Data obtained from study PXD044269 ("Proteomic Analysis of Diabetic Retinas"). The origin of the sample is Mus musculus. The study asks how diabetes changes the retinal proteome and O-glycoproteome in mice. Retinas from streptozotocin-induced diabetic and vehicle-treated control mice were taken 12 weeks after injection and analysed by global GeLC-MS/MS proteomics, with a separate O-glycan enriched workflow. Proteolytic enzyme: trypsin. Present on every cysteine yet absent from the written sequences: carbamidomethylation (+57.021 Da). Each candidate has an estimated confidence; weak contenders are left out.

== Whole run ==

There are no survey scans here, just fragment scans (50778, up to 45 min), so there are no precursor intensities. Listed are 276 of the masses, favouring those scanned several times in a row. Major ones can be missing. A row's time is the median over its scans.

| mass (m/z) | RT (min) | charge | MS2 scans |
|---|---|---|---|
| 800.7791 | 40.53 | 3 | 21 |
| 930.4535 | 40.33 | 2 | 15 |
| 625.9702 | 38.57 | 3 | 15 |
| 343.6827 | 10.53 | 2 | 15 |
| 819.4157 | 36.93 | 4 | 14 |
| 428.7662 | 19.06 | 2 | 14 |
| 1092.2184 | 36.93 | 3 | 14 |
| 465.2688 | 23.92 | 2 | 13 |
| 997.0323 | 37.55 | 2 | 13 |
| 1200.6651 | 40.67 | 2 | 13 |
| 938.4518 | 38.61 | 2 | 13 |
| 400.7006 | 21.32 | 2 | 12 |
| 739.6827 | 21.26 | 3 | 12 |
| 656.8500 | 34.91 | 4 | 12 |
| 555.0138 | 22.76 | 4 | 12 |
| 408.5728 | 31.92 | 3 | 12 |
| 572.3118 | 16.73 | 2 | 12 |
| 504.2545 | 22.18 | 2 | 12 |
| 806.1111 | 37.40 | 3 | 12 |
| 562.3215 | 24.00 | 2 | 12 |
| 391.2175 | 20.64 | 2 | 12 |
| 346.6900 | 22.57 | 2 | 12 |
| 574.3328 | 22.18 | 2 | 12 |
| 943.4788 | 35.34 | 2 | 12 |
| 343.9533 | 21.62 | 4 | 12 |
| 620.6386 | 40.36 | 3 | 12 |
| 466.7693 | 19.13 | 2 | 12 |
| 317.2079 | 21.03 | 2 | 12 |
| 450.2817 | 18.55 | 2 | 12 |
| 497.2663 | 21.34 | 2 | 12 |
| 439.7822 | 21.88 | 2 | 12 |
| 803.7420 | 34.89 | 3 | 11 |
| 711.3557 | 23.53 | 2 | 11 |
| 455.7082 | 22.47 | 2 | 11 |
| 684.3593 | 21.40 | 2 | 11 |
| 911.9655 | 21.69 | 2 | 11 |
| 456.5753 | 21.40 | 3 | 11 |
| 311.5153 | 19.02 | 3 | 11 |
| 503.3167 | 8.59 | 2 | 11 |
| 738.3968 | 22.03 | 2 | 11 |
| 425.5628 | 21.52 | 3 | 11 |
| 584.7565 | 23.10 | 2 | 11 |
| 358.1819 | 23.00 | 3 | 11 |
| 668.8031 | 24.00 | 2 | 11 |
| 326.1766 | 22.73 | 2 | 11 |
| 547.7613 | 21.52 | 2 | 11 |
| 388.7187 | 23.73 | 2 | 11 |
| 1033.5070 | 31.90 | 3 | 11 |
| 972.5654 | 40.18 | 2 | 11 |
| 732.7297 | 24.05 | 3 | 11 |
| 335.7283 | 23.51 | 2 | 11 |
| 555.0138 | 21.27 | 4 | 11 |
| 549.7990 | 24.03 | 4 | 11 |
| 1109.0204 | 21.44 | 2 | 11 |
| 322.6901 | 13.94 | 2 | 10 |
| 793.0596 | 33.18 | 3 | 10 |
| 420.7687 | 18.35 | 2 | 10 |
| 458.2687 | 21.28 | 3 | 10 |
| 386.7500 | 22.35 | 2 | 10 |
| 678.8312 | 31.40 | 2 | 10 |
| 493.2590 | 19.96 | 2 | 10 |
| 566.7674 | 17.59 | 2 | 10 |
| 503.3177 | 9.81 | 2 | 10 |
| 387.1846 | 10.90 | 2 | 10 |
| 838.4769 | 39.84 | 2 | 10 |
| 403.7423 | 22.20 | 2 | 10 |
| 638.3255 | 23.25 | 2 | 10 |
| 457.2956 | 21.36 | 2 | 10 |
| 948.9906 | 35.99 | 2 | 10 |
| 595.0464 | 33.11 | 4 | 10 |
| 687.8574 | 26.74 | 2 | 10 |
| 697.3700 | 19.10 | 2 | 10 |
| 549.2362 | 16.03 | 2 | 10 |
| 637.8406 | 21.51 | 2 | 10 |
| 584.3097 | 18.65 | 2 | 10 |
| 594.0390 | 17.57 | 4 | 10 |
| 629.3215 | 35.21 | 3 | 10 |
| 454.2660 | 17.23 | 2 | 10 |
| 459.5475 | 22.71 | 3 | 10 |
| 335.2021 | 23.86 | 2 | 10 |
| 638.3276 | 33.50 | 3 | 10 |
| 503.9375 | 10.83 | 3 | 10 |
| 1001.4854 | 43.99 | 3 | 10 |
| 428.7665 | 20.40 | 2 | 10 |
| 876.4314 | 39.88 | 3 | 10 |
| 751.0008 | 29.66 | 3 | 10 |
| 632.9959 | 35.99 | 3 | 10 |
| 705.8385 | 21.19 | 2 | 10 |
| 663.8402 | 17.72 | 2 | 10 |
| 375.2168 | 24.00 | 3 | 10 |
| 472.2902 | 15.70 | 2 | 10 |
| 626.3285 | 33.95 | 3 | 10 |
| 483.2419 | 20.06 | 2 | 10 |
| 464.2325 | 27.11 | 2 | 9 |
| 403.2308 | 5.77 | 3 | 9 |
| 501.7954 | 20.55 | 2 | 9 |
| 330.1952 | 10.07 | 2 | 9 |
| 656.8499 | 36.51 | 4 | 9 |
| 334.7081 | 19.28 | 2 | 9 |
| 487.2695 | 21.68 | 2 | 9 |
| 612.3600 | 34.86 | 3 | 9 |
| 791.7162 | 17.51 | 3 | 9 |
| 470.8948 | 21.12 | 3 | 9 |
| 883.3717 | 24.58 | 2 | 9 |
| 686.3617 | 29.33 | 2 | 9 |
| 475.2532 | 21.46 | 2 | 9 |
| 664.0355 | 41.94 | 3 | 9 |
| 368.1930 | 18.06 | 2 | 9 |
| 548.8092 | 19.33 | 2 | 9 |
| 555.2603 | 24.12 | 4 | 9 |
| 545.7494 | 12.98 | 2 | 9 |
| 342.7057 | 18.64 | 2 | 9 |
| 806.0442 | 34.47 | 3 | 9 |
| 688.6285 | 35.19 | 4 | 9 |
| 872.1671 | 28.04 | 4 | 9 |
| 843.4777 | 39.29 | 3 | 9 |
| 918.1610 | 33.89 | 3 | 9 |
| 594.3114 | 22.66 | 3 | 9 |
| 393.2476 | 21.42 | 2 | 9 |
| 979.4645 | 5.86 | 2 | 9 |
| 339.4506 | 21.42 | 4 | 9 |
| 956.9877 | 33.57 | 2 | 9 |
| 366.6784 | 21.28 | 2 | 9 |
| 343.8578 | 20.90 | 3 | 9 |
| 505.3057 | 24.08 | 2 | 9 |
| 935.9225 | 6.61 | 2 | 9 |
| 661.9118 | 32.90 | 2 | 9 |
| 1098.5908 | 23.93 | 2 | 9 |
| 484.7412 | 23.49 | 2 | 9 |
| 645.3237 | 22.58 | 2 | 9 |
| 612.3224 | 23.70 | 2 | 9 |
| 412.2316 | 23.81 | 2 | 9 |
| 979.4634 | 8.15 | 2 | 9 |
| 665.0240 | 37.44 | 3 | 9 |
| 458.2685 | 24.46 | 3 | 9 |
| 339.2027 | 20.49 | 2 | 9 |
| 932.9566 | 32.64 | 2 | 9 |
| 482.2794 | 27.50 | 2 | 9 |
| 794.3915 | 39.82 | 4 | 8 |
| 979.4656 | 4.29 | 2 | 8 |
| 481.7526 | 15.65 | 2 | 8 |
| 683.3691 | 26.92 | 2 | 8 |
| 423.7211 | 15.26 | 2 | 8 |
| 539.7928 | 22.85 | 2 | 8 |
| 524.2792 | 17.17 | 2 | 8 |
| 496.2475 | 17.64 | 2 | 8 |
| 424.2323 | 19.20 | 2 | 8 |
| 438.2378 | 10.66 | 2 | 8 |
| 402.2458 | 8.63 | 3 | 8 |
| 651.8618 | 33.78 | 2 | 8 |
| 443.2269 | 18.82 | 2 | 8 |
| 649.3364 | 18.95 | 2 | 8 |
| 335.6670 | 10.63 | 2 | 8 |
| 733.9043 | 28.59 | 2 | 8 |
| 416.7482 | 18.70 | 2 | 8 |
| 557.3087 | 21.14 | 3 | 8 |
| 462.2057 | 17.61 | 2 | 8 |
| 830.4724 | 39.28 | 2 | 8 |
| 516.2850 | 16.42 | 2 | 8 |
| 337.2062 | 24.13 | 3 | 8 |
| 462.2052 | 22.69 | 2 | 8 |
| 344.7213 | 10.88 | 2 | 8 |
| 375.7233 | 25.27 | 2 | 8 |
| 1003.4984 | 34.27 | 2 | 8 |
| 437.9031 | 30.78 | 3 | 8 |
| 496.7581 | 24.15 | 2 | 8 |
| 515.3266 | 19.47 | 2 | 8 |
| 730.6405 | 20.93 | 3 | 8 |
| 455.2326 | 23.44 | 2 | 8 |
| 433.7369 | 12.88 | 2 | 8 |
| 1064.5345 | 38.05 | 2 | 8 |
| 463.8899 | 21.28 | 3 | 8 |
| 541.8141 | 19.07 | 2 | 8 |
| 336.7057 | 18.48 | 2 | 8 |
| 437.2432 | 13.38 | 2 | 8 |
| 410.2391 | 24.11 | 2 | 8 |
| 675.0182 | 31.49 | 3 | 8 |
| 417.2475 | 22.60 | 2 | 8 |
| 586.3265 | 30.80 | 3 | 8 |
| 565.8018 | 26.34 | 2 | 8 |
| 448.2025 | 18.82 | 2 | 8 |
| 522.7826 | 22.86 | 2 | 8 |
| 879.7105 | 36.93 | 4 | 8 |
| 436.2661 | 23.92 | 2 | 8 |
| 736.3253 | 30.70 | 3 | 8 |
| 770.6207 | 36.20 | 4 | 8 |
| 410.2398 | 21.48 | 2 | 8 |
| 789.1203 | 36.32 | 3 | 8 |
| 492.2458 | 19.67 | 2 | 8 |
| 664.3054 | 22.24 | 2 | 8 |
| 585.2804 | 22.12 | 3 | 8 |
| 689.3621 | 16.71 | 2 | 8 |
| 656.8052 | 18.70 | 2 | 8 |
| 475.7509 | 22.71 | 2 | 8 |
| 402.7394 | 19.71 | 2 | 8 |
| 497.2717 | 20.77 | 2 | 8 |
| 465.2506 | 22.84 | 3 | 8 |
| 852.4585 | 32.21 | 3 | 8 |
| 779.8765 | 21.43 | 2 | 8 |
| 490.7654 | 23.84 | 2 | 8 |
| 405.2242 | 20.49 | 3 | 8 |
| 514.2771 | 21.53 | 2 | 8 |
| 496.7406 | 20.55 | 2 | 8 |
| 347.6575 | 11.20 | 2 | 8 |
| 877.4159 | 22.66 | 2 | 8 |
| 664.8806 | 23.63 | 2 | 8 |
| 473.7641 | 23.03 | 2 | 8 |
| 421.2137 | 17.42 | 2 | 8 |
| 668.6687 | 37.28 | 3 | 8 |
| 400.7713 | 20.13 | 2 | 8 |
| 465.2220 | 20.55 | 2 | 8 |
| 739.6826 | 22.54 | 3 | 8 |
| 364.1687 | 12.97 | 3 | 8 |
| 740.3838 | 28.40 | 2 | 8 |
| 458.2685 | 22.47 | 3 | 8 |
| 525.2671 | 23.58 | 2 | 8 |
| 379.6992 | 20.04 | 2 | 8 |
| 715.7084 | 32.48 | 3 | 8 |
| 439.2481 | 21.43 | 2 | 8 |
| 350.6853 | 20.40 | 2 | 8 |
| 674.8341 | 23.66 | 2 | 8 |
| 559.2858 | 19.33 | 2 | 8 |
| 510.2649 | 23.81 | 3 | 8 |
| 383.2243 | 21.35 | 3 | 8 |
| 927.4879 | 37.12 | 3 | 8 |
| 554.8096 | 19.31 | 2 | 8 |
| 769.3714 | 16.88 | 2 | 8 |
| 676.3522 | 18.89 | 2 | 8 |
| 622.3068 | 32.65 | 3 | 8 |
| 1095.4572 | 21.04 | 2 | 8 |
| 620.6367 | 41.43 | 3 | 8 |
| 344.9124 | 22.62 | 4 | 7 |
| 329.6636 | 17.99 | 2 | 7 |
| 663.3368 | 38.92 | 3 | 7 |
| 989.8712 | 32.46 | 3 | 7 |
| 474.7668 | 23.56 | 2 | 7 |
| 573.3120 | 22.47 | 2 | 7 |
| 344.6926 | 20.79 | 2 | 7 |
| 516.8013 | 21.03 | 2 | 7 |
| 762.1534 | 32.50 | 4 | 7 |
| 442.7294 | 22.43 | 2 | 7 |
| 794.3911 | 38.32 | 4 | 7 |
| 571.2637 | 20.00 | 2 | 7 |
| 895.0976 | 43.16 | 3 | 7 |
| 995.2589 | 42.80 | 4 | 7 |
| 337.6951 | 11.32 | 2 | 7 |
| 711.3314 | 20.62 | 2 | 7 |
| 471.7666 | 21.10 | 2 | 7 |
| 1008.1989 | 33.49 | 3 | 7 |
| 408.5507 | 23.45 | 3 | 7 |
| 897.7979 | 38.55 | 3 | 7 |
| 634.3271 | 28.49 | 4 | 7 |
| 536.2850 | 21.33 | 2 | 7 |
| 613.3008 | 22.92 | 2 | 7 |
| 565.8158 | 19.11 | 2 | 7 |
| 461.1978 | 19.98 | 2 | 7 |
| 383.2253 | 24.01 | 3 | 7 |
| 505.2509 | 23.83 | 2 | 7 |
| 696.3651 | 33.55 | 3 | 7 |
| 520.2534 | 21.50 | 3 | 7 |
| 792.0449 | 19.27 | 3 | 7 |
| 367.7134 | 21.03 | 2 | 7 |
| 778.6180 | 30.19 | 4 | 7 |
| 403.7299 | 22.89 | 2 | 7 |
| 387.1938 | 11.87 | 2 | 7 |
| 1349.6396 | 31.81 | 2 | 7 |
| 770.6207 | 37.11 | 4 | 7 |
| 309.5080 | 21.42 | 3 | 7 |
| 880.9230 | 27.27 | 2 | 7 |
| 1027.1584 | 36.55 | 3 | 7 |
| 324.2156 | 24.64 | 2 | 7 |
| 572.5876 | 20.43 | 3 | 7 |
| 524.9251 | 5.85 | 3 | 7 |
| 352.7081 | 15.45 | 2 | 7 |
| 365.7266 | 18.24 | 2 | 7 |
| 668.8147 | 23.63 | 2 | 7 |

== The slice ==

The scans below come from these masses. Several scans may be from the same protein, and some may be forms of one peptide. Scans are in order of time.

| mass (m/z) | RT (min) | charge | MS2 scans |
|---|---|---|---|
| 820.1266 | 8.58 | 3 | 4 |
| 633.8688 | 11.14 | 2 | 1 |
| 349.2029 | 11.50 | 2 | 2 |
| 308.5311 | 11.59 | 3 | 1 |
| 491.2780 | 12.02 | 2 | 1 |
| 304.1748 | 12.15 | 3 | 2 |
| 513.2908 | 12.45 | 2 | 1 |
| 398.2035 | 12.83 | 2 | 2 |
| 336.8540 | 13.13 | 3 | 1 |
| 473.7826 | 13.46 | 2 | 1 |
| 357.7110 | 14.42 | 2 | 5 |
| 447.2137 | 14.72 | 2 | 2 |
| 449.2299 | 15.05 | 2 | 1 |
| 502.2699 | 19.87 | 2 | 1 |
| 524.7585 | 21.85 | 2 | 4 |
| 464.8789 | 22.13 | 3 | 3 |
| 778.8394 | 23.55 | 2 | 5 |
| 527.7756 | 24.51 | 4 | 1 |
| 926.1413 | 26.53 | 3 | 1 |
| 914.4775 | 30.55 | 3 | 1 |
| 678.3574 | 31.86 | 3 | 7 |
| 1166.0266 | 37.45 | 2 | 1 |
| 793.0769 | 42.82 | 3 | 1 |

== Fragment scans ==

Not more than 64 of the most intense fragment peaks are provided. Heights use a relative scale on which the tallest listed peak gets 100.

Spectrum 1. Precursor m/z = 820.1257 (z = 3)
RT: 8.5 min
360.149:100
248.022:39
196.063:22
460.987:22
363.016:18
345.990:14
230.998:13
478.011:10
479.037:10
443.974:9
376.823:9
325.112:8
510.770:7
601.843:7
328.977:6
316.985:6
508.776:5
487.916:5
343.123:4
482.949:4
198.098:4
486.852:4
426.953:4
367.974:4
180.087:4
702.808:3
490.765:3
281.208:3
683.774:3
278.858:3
Shortlist: none found

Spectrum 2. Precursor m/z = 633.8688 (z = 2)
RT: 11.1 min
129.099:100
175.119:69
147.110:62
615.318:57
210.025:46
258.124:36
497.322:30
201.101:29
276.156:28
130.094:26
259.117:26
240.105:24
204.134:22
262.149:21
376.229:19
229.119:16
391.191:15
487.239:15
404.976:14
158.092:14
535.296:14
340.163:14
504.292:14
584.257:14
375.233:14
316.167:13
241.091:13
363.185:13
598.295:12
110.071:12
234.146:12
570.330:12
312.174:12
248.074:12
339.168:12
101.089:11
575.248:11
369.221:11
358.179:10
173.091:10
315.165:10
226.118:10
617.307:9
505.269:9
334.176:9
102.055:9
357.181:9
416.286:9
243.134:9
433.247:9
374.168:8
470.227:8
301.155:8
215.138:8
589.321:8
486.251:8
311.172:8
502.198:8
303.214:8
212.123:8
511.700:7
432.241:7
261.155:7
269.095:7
Shortlist: {"KTSTSHKPPRK": "toss-up, 60%"}
Source protein: Microtubule-associated protein 6 (Map6, Q7TSJ2), if the peptide is right
Peak identities: 303.21 (y2), 497.32 (y4), 505.27 (b5), 110.07 (immonium H)

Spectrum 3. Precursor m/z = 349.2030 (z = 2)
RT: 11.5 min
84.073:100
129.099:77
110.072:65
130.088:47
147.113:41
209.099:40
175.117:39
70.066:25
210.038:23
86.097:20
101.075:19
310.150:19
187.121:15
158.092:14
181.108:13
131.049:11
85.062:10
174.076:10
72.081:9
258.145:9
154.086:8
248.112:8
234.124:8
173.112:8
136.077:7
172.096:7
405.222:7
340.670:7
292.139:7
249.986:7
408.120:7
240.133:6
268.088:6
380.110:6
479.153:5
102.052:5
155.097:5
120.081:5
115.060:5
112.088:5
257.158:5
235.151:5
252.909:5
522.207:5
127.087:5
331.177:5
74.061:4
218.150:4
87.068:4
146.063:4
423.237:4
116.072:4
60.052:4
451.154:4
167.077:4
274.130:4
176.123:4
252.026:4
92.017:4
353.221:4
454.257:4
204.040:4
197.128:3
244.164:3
Shortlist: unassigned

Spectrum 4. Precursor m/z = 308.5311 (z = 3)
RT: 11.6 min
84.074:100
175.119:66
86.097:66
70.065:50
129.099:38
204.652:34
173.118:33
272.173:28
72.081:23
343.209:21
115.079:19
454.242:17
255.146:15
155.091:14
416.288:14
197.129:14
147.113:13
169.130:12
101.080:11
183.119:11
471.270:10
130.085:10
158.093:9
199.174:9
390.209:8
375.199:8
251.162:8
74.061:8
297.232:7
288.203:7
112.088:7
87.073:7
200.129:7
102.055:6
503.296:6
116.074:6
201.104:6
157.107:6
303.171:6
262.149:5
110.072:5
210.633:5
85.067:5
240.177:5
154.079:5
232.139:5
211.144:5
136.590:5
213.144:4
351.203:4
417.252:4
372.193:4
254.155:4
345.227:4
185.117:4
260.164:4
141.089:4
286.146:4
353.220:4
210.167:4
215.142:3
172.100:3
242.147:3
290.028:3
Shortlist: {"KKPVQAPR": "near certain, 99%"}
Source protein: Solute carrier family 12 member 5 (Slc12a5, Q91V14)
Peak identities: 175.12 (y1), 272.17 (y2), 136.59 (y2 2+), 343.21 (y3), 471.27 (y4), 157.11 (y1-H2O), 158.09 (y1-NH3), 255.15 (y2-NH3), 454.24 (y4-NH3), 70.07 (immonium P), 72.08 (immonium V), 112.09 (immonium R-NH3)

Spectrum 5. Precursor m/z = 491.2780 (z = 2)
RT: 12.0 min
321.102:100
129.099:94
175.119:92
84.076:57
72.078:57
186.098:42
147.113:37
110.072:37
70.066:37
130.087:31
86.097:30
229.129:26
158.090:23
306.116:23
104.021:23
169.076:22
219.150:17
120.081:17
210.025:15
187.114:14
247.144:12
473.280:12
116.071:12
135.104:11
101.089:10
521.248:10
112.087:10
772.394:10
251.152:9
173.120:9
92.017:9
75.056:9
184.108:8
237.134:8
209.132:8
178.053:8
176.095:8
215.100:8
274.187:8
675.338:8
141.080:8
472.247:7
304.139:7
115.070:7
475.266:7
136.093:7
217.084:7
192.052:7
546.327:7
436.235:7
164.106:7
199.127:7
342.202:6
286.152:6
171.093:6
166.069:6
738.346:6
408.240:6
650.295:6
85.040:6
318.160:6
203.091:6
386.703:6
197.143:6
Shortlist: {"GQLHVDGKK": "very likely, 90%"}
Source protein: Phosphoribosylformylglycinamidine synthase (Pfas, Q5SUR0)
Peak identities: 147.11 (y1), 546.33 (y5), 342.20 (y6 2+), 436.24 (b4), 130.09 (y1-NH3), 158.09 (a2), 86.10 (immonium L/I), 110.07 (immonium H)

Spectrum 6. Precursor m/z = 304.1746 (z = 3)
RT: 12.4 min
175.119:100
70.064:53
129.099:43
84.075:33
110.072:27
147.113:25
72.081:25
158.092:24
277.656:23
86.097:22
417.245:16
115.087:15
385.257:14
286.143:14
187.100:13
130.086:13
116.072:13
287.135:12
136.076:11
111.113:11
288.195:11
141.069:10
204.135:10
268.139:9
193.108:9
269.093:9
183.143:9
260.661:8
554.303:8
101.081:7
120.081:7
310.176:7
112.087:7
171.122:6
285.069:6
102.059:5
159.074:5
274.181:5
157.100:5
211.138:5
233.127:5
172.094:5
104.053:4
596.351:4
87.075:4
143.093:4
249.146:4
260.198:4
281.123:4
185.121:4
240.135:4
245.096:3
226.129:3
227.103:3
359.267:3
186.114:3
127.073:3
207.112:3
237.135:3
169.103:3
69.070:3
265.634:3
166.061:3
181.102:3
Shortlist: unknown

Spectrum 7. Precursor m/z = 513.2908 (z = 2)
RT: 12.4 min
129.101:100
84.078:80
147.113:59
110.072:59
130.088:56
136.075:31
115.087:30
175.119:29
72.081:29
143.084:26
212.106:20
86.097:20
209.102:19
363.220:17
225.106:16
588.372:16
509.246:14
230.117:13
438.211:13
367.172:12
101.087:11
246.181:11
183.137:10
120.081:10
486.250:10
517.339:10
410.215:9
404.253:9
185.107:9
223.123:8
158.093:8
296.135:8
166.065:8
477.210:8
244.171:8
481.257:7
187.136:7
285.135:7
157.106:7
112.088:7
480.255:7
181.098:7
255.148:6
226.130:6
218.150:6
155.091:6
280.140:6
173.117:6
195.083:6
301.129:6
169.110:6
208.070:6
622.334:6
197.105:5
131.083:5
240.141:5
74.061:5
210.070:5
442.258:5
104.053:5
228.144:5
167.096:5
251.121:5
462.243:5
Shortlist: {"AASAHAIGTVK": "near certain, 99%"}
Source protein: cAMP-dependent protein kinase type II-beta regulatory subunit (Prkar2b, P31324)
Peak identities: 147.11 (y1), 246.18 (y2), 404.25 (y4), 517.34 (y5), 588.37 (y6), 363.22 (y7 2+), 442.26 (y9 2+), 143.08 (b2), 230.12 (b3), 438.21 (b5), 509.25 (b6), 622.33 (b7), 130.09 (y1-NH3), 212.11 (b3-H2O), 115.09 (a2), 410.22 (a5), 481.26 (a6), 280.14 (internal AHA), 296.14 (internal SAH), 367.17 (internal ASAH), 72.08 (immonium V), 74.06 (immonium T), 86.10 (immonium L/I), 110.07 (immonium H)

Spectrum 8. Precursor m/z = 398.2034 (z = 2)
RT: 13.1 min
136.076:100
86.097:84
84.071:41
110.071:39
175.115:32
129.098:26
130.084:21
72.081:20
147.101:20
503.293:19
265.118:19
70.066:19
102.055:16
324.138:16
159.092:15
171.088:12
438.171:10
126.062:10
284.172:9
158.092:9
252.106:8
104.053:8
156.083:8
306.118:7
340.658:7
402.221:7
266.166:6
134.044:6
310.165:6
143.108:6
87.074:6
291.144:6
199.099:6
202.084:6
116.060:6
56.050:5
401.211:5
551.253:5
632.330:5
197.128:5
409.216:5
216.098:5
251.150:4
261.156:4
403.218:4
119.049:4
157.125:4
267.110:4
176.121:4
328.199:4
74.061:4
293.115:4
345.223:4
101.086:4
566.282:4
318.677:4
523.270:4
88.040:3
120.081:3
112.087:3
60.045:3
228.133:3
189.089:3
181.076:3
Shortlist: {"YESAGLR": "very likely, 85%"}
Source protein: Phosphoribosylformylglycinamidine synthase (Pfas, Q5SUR0)
Peak identities: 345.22 (y3), 503.29 (y5), 632.33 (y6), 293.12 (b2), 158.09 (y1-NH3), 328.20 (y3-NH3), 265.12 (a2), 216.10 (internal SAG), 60.05 (immonium S), 86.10 (immonium L/I), 102.06 (immonium E), 112.09 (immonium R-NH3), 136.08 (immonium Y)

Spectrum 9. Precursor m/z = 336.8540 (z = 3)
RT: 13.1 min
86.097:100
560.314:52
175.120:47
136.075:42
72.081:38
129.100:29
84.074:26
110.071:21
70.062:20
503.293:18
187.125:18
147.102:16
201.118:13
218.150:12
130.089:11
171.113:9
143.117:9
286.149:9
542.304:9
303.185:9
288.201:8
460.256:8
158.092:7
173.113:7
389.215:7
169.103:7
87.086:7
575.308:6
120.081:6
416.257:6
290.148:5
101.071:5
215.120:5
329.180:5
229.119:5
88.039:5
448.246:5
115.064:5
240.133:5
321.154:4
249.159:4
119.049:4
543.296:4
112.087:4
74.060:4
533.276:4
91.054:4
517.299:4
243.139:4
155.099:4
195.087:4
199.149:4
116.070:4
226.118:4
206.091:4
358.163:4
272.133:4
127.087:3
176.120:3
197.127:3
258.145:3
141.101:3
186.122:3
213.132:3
Shortlist: {"YLTNKVDR": "very likely, 95%"}
Source protein: Phosphoribosylformylglycinamidine synthase (Pfas, Q5SUR0)
Peak identities: 175.12 (y1), 290.15 (y2), 389.22 (y3), 517.30 (y4), 158.09 (y1-NH3), 272.13 (y2-H2O), 249.16 (a2), 329.18 (internal LTN), 72.08 (immonium V), 74.06 (immonium T), 86.10 (immonium L/I), 88.04 (immonium D), 112.09 (immonium R-NH3), 136.08 (immonium Y)

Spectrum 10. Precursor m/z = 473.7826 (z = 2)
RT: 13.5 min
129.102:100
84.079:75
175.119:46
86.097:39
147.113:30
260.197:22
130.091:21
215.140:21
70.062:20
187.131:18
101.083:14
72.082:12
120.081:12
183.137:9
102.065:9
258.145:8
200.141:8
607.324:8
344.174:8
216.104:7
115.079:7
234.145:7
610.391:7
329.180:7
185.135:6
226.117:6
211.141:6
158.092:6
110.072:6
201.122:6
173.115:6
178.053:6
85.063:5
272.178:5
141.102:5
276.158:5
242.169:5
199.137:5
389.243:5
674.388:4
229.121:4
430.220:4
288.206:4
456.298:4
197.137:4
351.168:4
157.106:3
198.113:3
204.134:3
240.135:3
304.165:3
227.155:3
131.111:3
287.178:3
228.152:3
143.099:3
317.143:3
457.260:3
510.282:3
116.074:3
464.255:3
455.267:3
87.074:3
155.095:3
Shortlist: {"KTSQLLEK": "very likely, 90%"}
Source protein: Dynactin subunit 1 (Dctn1, O08788)
Peak identities: 147.11 (y1), 276.16 (y2), 389.24 (y3), 129.10 (y1-H2O), 258.15 (y2-H2O), 86.10 (immonium L/I)

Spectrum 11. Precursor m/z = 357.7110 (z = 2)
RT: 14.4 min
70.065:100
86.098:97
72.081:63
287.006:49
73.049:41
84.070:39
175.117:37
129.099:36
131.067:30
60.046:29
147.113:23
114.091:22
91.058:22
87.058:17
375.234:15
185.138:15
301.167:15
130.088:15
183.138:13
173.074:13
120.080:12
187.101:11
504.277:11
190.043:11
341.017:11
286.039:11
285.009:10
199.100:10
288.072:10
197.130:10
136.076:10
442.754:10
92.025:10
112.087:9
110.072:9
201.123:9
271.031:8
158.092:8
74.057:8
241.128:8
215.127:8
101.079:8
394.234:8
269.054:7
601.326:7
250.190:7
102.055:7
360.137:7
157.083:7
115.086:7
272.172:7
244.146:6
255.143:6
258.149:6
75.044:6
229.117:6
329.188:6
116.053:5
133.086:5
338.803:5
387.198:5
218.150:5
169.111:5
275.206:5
Shortlist: {"LQSPAAK": "very likely, 85%"}
Source protein: Periplakin (Ppl, Q9R269)
Peak identities: 147.11 (y1), 218.15 (y2), 601.33 (y6), 301.17 (y6 2+), 329.19 (b3), 130.09 (y1-NH3), 201.12 (y2-NH3), 70.07 (immonium P), 86.10 (immonium L/I)

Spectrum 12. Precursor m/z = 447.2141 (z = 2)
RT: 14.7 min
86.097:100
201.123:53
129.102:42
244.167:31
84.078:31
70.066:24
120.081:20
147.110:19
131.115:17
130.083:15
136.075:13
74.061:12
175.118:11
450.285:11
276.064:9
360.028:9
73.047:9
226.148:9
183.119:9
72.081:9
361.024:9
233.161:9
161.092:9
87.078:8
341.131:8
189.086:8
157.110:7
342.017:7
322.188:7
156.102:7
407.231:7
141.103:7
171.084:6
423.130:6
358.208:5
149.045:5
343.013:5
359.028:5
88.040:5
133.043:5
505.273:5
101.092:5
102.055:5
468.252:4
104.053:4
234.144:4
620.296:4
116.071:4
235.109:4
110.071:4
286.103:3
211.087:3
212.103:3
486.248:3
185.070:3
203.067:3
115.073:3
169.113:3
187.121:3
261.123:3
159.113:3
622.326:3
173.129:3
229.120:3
Shortlist: {"LCDFNPK": "likely, 80%"}
Source protein: Clathrin light chain B (Cltb, Q6IRU5) (or a close relative), if the peptide is right
Peak identities: 147.11 (y1), 244.17 (y2), 358.21 (y3), 505.27 (y4), 620.30 (y5), 129.10 (y1-H2O), 130.08 (y1-NH3), 423.13 (internal CDF), 70.07 (immonium P), 86.10 (immonium L/I), 88.04 (immonium D), 120.08 (immonium F), 133.04 (immonium C(cam))

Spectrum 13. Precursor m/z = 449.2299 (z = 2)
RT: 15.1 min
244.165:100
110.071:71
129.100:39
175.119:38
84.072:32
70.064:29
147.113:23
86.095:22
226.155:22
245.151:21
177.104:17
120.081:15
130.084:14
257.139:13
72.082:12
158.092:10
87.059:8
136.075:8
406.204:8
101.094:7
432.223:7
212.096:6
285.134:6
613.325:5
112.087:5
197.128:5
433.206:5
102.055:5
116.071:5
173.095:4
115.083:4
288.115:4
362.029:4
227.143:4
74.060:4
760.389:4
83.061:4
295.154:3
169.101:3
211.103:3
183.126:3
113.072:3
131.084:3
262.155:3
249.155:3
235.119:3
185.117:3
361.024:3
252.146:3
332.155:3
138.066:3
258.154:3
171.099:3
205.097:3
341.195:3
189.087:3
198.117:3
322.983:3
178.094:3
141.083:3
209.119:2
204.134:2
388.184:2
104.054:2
Shortlist: {"HFGMLHR": "very likely, 95%"}
Source protein: Hsp90 co-chaperone Cdc37 (Cdc37, Q61081)
Peak identities: 175.12 (y1), 613.33 (y5), 760.39 (y6), 285.13 (b2), 158.09 (y1-NH3), 295.15 (y2-NH3), 257.14 (a2), 86.10 (immonium L/I), 104.05 (immonium M), 110.07 (immonium H), 112.09 (immonium R-NH3), 120.08 (immonium F)

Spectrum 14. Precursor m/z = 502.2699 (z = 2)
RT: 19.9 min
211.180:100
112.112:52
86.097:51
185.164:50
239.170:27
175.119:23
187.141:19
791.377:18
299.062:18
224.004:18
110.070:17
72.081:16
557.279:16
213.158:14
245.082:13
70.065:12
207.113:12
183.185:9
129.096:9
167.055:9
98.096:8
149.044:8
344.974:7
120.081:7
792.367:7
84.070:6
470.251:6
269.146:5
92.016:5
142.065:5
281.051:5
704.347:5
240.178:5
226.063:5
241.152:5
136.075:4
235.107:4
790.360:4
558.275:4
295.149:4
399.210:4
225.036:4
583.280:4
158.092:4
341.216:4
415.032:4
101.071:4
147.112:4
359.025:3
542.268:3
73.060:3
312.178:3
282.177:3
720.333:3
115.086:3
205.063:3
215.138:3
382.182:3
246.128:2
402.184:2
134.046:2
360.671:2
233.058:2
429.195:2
Shortlist: {"LVSFSASHR": "near certain, 99%"}
Source protein: 6-pyruvoyl tetrahydrobiopterin synthase (Pts, Q9R1Z7)
Peak identities: 175.12 (y1), 312.18 (y2), 399.21 (y3), 470.25 (y4), 557.28 (y5), 704.35 (y6), 791.38 (y7), 213.16 (b2), 158.09 (y1-NH3), 295.15 (y2-NH3), 382.18 (y3-NH3), 185.16 (a2), 72.08 (immonium V), 86.10 (immonium L/I), 110.07 (immonium H), 120.08 (immonium F)

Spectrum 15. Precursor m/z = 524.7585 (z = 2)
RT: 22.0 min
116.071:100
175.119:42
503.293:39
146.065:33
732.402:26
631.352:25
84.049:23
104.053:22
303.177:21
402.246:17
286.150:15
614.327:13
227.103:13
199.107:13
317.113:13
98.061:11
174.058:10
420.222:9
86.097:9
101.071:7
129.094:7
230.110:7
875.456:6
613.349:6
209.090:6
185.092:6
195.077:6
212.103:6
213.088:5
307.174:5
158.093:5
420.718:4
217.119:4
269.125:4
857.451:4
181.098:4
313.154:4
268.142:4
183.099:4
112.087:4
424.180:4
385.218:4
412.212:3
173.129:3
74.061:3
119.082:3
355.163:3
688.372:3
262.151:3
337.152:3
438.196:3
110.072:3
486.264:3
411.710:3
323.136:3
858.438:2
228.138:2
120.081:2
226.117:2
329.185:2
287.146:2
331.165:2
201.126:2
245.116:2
Shortlist: {"GDSGTATRQR": "likely, 75%"}
Source protein: Contactin-associated protein-like 4 (Cntnap4, Q8BPP6), if the peptide is right
Peak identities: 175.12 (y1), 303.18 (y2), 631.35 (y5), 732.40 (y6), 317.11 (b4), 158.09 (y1-NH3), 286.15 (y2-NH3), 613.35 (y5-H2O), 614.33 (y5-NH3), 307.17 (y5-H2O 2+), 858.44 (y8-H2O), 74.06 (immonium T), 101.07 (immonium Q), 112.09 (immonium R-NH3)

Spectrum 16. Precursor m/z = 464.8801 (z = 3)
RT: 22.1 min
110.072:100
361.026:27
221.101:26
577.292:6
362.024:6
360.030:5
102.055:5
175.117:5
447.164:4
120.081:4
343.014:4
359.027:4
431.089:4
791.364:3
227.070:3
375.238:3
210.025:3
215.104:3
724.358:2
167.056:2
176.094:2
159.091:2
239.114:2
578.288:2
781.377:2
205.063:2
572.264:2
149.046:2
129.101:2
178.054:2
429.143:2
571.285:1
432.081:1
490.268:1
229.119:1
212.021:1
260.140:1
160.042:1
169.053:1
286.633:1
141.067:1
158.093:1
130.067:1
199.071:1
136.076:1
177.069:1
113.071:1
Shortlist: unidentified

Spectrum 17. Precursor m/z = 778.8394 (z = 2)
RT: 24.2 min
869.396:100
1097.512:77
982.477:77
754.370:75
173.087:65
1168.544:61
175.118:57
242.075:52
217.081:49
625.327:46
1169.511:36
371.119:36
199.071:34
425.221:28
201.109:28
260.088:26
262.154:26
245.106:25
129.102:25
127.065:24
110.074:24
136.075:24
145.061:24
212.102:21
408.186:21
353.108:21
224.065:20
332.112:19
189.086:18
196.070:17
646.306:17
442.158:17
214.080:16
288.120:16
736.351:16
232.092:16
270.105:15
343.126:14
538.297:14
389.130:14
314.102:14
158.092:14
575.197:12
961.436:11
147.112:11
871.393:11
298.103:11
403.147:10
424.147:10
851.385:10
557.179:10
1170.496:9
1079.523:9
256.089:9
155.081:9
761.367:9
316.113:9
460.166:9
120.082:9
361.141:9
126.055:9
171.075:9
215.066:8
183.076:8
Shortlist: {"SEDLFNEM(+15.99)NWQK": "long shot, 25%"}
Source protein: Inositol 1,4,5-trisphosphate-gated calcium channel ITPR1 (Itpr1, P11881), if the peptide is right
Peak identities: 147.11 (y1), 851.39 (y6), 217.08 (b2), 332.11 (b3), 129.10 (y1-H2O), 199.07 (b2-H2O), 314.10 (b3-H2O), 189.09 (a2), 120.08 (immonium F)

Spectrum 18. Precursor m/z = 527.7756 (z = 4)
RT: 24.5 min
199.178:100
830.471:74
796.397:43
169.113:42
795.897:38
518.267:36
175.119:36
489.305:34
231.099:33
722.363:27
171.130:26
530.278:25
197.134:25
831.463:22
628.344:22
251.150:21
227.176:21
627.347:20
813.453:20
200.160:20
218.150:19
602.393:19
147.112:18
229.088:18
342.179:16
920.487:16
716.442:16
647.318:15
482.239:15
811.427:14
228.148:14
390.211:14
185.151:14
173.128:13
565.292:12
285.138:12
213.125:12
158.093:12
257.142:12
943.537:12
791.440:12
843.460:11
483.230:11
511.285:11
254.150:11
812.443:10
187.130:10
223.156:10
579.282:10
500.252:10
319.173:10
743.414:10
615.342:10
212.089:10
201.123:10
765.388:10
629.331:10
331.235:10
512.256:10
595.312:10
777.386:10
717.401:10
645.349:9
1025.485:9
Shortlist: {"APVLHFYVRPSGHEGAASGR": "very likely, 90%"}
Source protein: Phosphoribosylformylglycinamidine synthase (Pfas, Q5SUR0)
Peak identities: 175.12 (y1), 319.17 (y3), 390.21 (y4), 518.27 (y6), 647.32 (y7), 1025.49 (y11), 722.36 (y14 2+), 795.90 (b14 2+), 158.09 (y1-NH3), 500.25 (y6-H2O), 796.40 (b14 2+ isotope)

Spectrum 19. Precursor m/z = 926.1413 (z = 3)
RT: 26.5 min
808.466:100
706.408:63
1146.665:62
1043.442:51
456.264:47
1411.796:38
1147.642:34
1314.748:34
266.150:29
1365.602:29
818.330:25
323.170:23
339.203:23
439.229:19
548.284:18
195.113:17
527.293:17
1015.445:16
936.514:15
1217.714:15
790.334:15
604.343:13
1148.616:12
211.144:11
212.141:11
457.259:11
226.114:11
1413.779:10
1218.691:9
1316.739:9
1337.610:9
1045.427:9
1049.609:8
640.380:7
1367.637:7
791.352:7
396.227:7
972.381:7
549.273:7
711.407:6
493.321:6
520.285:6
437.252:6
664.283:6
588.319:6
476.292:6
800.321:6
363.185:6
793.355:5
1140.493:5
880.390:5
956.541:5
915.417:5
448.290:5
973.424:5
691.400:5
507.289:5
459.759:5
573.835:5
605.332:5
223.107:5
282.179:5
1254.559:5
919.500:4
Shortlist: {"YSEATEHPGAPPQPPAPLQPALAPPSR": "near certain, 99%"}
Source protein: Microtubule-associated protein 6 (Map6, Q7TSJ2)
Peak identities: 527.29 (y5), 640.38 (y6), 711.41 (y7), 808.47 (y8), 936.51 (y9), 1049.61 (y10), 1146.67 (y11), 573.84 (y11 2+), 1314.75 (y13), 1411.80 (y14), 706.41 (y14 2+), 818.33 (b7), 1043.44 (b10), 1140.49 (b11), 1365.60 (b13), 439.23 (y4-NH3), 396.23 (y8-NH3 2+), 919.50 (y9-NH3), 459.76 (y9-H2O 2+), 800.32 (b7-H2O), 223.11 (a2), 790.33 (a7), 1015.45 (a10), 1337.61 (a13), 195.11 (internal PP), 211.14 (internal PL), 266.15 (internal APP), 282.18 (internal APL), 323.17 (internal PPQ), 339.20 (internal PLQ), 507.29 (internal PAPLQ), 548.28 (internal PGAPPQ), 604.34 (internal PPAPLQ)

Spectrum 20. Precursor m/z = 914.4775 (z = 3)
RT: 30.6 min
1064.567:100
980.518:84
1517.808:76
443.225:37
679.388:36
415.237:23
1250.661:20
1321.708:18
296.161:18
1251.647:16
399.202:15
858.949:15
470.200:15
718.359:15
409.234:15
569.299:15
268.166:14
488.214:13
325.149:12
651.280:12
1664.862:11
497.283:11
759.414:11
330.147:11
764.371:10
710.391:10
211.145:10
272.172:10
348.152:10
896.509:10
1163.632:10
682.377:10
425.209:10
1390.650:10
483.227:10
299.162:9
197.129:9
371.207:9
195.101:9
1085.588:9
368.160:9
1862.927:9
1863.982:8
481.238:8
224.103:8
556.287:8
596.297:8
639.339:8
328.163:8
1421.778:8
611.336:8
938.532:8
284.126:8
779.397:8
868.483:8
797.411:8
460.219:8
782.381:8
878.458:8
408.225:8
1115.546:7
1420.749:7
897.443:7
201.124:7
Shortlist: {"TGPSYYLPPTFPVASVPCKPGGPVPR": "very likely, 90%"}
Source protein: Phosphoribosylformylglycinamidine synthase (Pfas, Q5SUR0)
Peak identities: 272.17 (y2), 679.39 (y7), 1064.57 (y10), 1163.63 (y11), 1250.66 (y12), 1321.71 (y13), 1420.75 (y14), 1517.81 (y15), 759.41 (y15 2+), 1664.86 (y16), 980.52 (y19 2+), 782.38 (b7), 325.15 (b4-H2O), 488.21 (b5-H2O), 651.28 (b6-H2O), 764.37 (b7-H2O), 197.13 (internal PV), 211.15 (internal LP), 268.17 (internal PVA), 296.16 (internal PPT), 348.15 (internal PSY), 408.23 (internal PGGPV), 443.23 (internal PPTF)

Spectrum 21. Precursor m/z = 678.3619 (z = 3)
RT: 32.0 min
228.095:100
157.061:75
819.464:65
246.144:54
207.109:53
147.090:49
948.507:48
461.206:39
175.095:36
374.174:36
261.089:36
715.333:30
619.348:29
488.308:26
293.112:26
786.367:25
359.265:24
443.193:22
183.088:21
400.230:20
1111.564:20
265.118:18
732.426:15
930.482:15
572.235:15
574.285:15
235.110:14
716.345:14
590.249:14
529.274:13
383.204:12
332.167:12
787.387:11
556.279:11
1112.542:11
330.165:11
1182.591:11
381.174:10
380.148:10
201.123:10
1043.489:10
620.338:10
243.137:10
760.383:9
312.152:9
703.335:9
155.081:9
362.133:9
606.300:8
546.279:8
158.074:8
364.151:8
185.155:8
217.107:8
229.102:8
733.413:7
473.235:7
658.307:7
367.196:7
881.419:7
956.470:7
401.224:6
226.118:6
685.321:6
Shortlist: {"GPPPSGIATLVSGIAGEEPQR": "very likely, 90%"}
Source protein: Dynactin subunit 1 (Dctn1, O08788)
Peak identities: 400.23 (y3), 529.27 (y4), 658.31 (y5), 715.33 (y6), 786.37 (y7), 956.47 (y9), 1043.49 (y10), 155.08 (b2), 383.20 (y3-NH3), 760.38 (b9-H2O)
Probable second peptide in the scan: SSAYESLMEIVK, charge 2, m/z 678.84; its peaks: 359.27 (y3), 488.31 (y4), 619.35 (y5), 732.43 (y6), 819.46 (y7), 948.51 (y8), 1111.56 (y9)

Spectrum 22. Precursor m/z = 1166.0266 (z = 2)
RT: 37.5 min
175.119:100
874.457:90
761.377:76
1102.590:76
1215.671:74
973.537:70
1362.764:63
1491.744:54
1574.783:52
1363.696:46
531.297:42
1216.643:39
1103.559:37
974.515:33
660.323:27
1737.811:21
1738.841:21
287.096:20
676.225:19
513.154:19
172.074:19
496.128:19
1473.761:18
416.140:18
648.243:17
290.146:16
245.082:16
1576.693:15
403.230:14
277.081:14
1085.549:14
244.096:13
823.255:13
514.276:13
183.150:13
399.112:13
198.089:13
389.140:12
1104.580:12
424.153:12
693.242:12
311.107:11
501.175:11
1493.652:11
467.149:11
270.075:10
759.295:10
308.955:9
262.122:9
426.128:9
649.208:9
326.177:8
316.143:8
Shortlist: {"NGDENYM(+15.99)EFLEVLTEQLDR": "near certain, 99%"}
Source protein: Solute carrier family 12 member 5 (Slc12a5, Q91V14)
Peak identities: 175.12 (y1), 290.15 (y2), 403.23 (y3), 531.30 (y4), 660.32 (y5), 761.38 (y6), 874.46 (y7), 973.54 (y8), 1102.59 (y9), 1215.67 (y10), 1491.74 (y12), 172.07 (b2), 287.10 (b3), 416.14 (b4), 693.24 (b6), 1085.55 (y9-NH3), 1473.76 (y12-H2O), 270.08 (b3-NH3), 399.11 (b4-NH3), 513.15 (b5-NH3), 676.23 (b6-NH3), 823.26 (b7-NH3), 311.11 (internal YM(+15.99)), 424.15 (internal M(+15.99)EF)

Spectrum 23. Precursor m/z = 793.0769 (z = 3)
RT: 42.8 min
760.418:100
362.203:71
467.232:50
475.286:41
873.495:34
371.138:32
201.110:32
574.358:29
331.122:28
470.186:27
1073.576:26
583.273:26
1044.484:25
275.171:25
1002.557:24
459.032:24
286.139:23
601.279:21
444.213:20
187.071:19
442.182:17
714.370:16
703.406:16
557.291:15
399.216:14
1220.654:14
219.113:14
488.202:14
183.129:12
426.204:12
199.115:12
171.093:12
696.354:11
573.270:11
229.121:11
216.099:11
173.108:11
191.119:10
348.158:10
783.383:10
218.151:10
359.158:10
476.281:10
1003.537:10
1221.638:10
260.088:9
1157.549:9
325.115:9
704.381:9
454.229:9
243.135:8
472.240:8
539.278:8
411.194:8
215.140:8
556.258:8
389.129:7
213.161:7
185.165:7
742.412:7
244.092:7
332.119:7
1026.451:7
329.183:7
Shortlist: {"LDTFRGVAFVGGFSYADVLGSAK": "very likely, 90%"}
Source protein: Phosphoribosylformylglycinamidine synthase (Pfas, Q5SUR0)
Peak identities: 218.15 (y2), 362.20 (y4), 475.29 (y5), 574.36 (y6), 760.42 (y8), 229.12 (b2), 1220.65 (b12), 742.41 (y8-H2O), 216.10 (internal GSA), 286.14 (internal ADV), 329.18 (internal LGSA)
Probable second peptide in the scan: ESGDVLLSGADIFAELGEVISGAK, charge 3, m/z 793.08; its peaks: 275.17 (y3), 389.13 (b4), 488.20 (b5), 714.37 (b7), 1044.48 (b11)

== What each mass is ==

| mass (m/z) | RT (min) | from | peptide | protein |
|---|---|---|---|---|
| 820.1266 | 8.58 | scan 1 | no label | - |
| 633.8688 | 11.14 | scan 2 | KTSTSHKPPRK (uncertain) | Map6, if the peptide is right |
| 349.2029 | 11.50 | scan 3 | no label | - |
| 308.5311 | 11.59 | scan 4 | KKPVQAPR | Slc12a5 |
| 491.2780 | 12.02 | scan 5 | GQLHVDGKK | Pfas |
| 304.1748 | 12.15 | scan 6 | no label | - |
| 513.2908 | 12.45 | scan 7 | AASAHAIGTVK | Prkar2b |
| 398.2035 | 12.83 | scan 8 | YESAGLR | Pfas |
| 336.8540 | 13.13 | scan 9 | YLTNKVDR | Pfas |
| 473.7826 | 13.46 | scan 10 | KTSQLLEK | Dctn1 |
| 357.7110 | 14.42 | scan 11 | LQSPAAK | Ppl |
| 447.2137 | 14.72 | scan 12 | LCDFNPK (uncertain) | Cltb (or a close relative), if the peptide is right |
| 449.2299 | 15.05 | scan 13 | HFGMLHR | Cdc37 |
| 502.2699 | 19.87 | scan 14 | LVSFSASHR | Pts |
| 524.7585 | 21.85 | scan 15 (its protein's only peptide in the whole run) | GDSGTATRQR (uncertain) | Cntnap4, if the peptide is right (rests on one peptide) |
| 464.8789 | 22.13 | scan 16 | no label | - |
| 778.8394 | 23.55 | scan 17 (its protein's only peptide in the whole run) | SEDLFNEM(+15.99)NWQK (only a guess) | Itpr1, if the peptide is right (rests on one peptide) |
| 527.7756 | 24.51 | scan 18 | APVLHFYVRPSGHEGAASGR | Pfas |
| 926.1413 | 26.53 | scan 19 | YSEATEHPGAPPQPPAPLQPALAPPSR | Map6 |
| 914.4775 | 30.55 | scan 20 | TGPSYYLPPTFPVASVPCKPGGPVPR | Pfas |
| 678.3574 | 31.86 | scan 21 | GPPPSGIATLVSGIAGEEPQR | Dctn1 |
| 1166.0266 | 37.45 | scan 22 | NGDENYM(+15.99)EFLEVLTEQLDR | Slc12a5 |
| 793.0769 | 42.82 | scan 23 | LDTFRGVAFVGGFSYADVLGSAK | Pfas |

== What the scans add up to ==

- Scans 4 and 22: 2 peptides of Solute carrier family 12 member 5 (Slc12a5, Q91V14). These scans cover residues 112-119 and 1104-1122 of its 1138 residues.
- Scans 5, 8, 9, 18, 20 and 23: 6 peptides of Phosphoribosylformylglycinamidine synthase (Pfas, Q5SUR0). These scans cover residues 2-21, 237-245, 678-685, 967-973, 1038-1063 and 1104-1126 of its 1337 residues.
- Scans 10 and 21: 2 peptides of Dynactin subunit 1 (Dctn1, O08788). These scans cover residues 1050-1070 and 1154-1161 of its 1281 residues.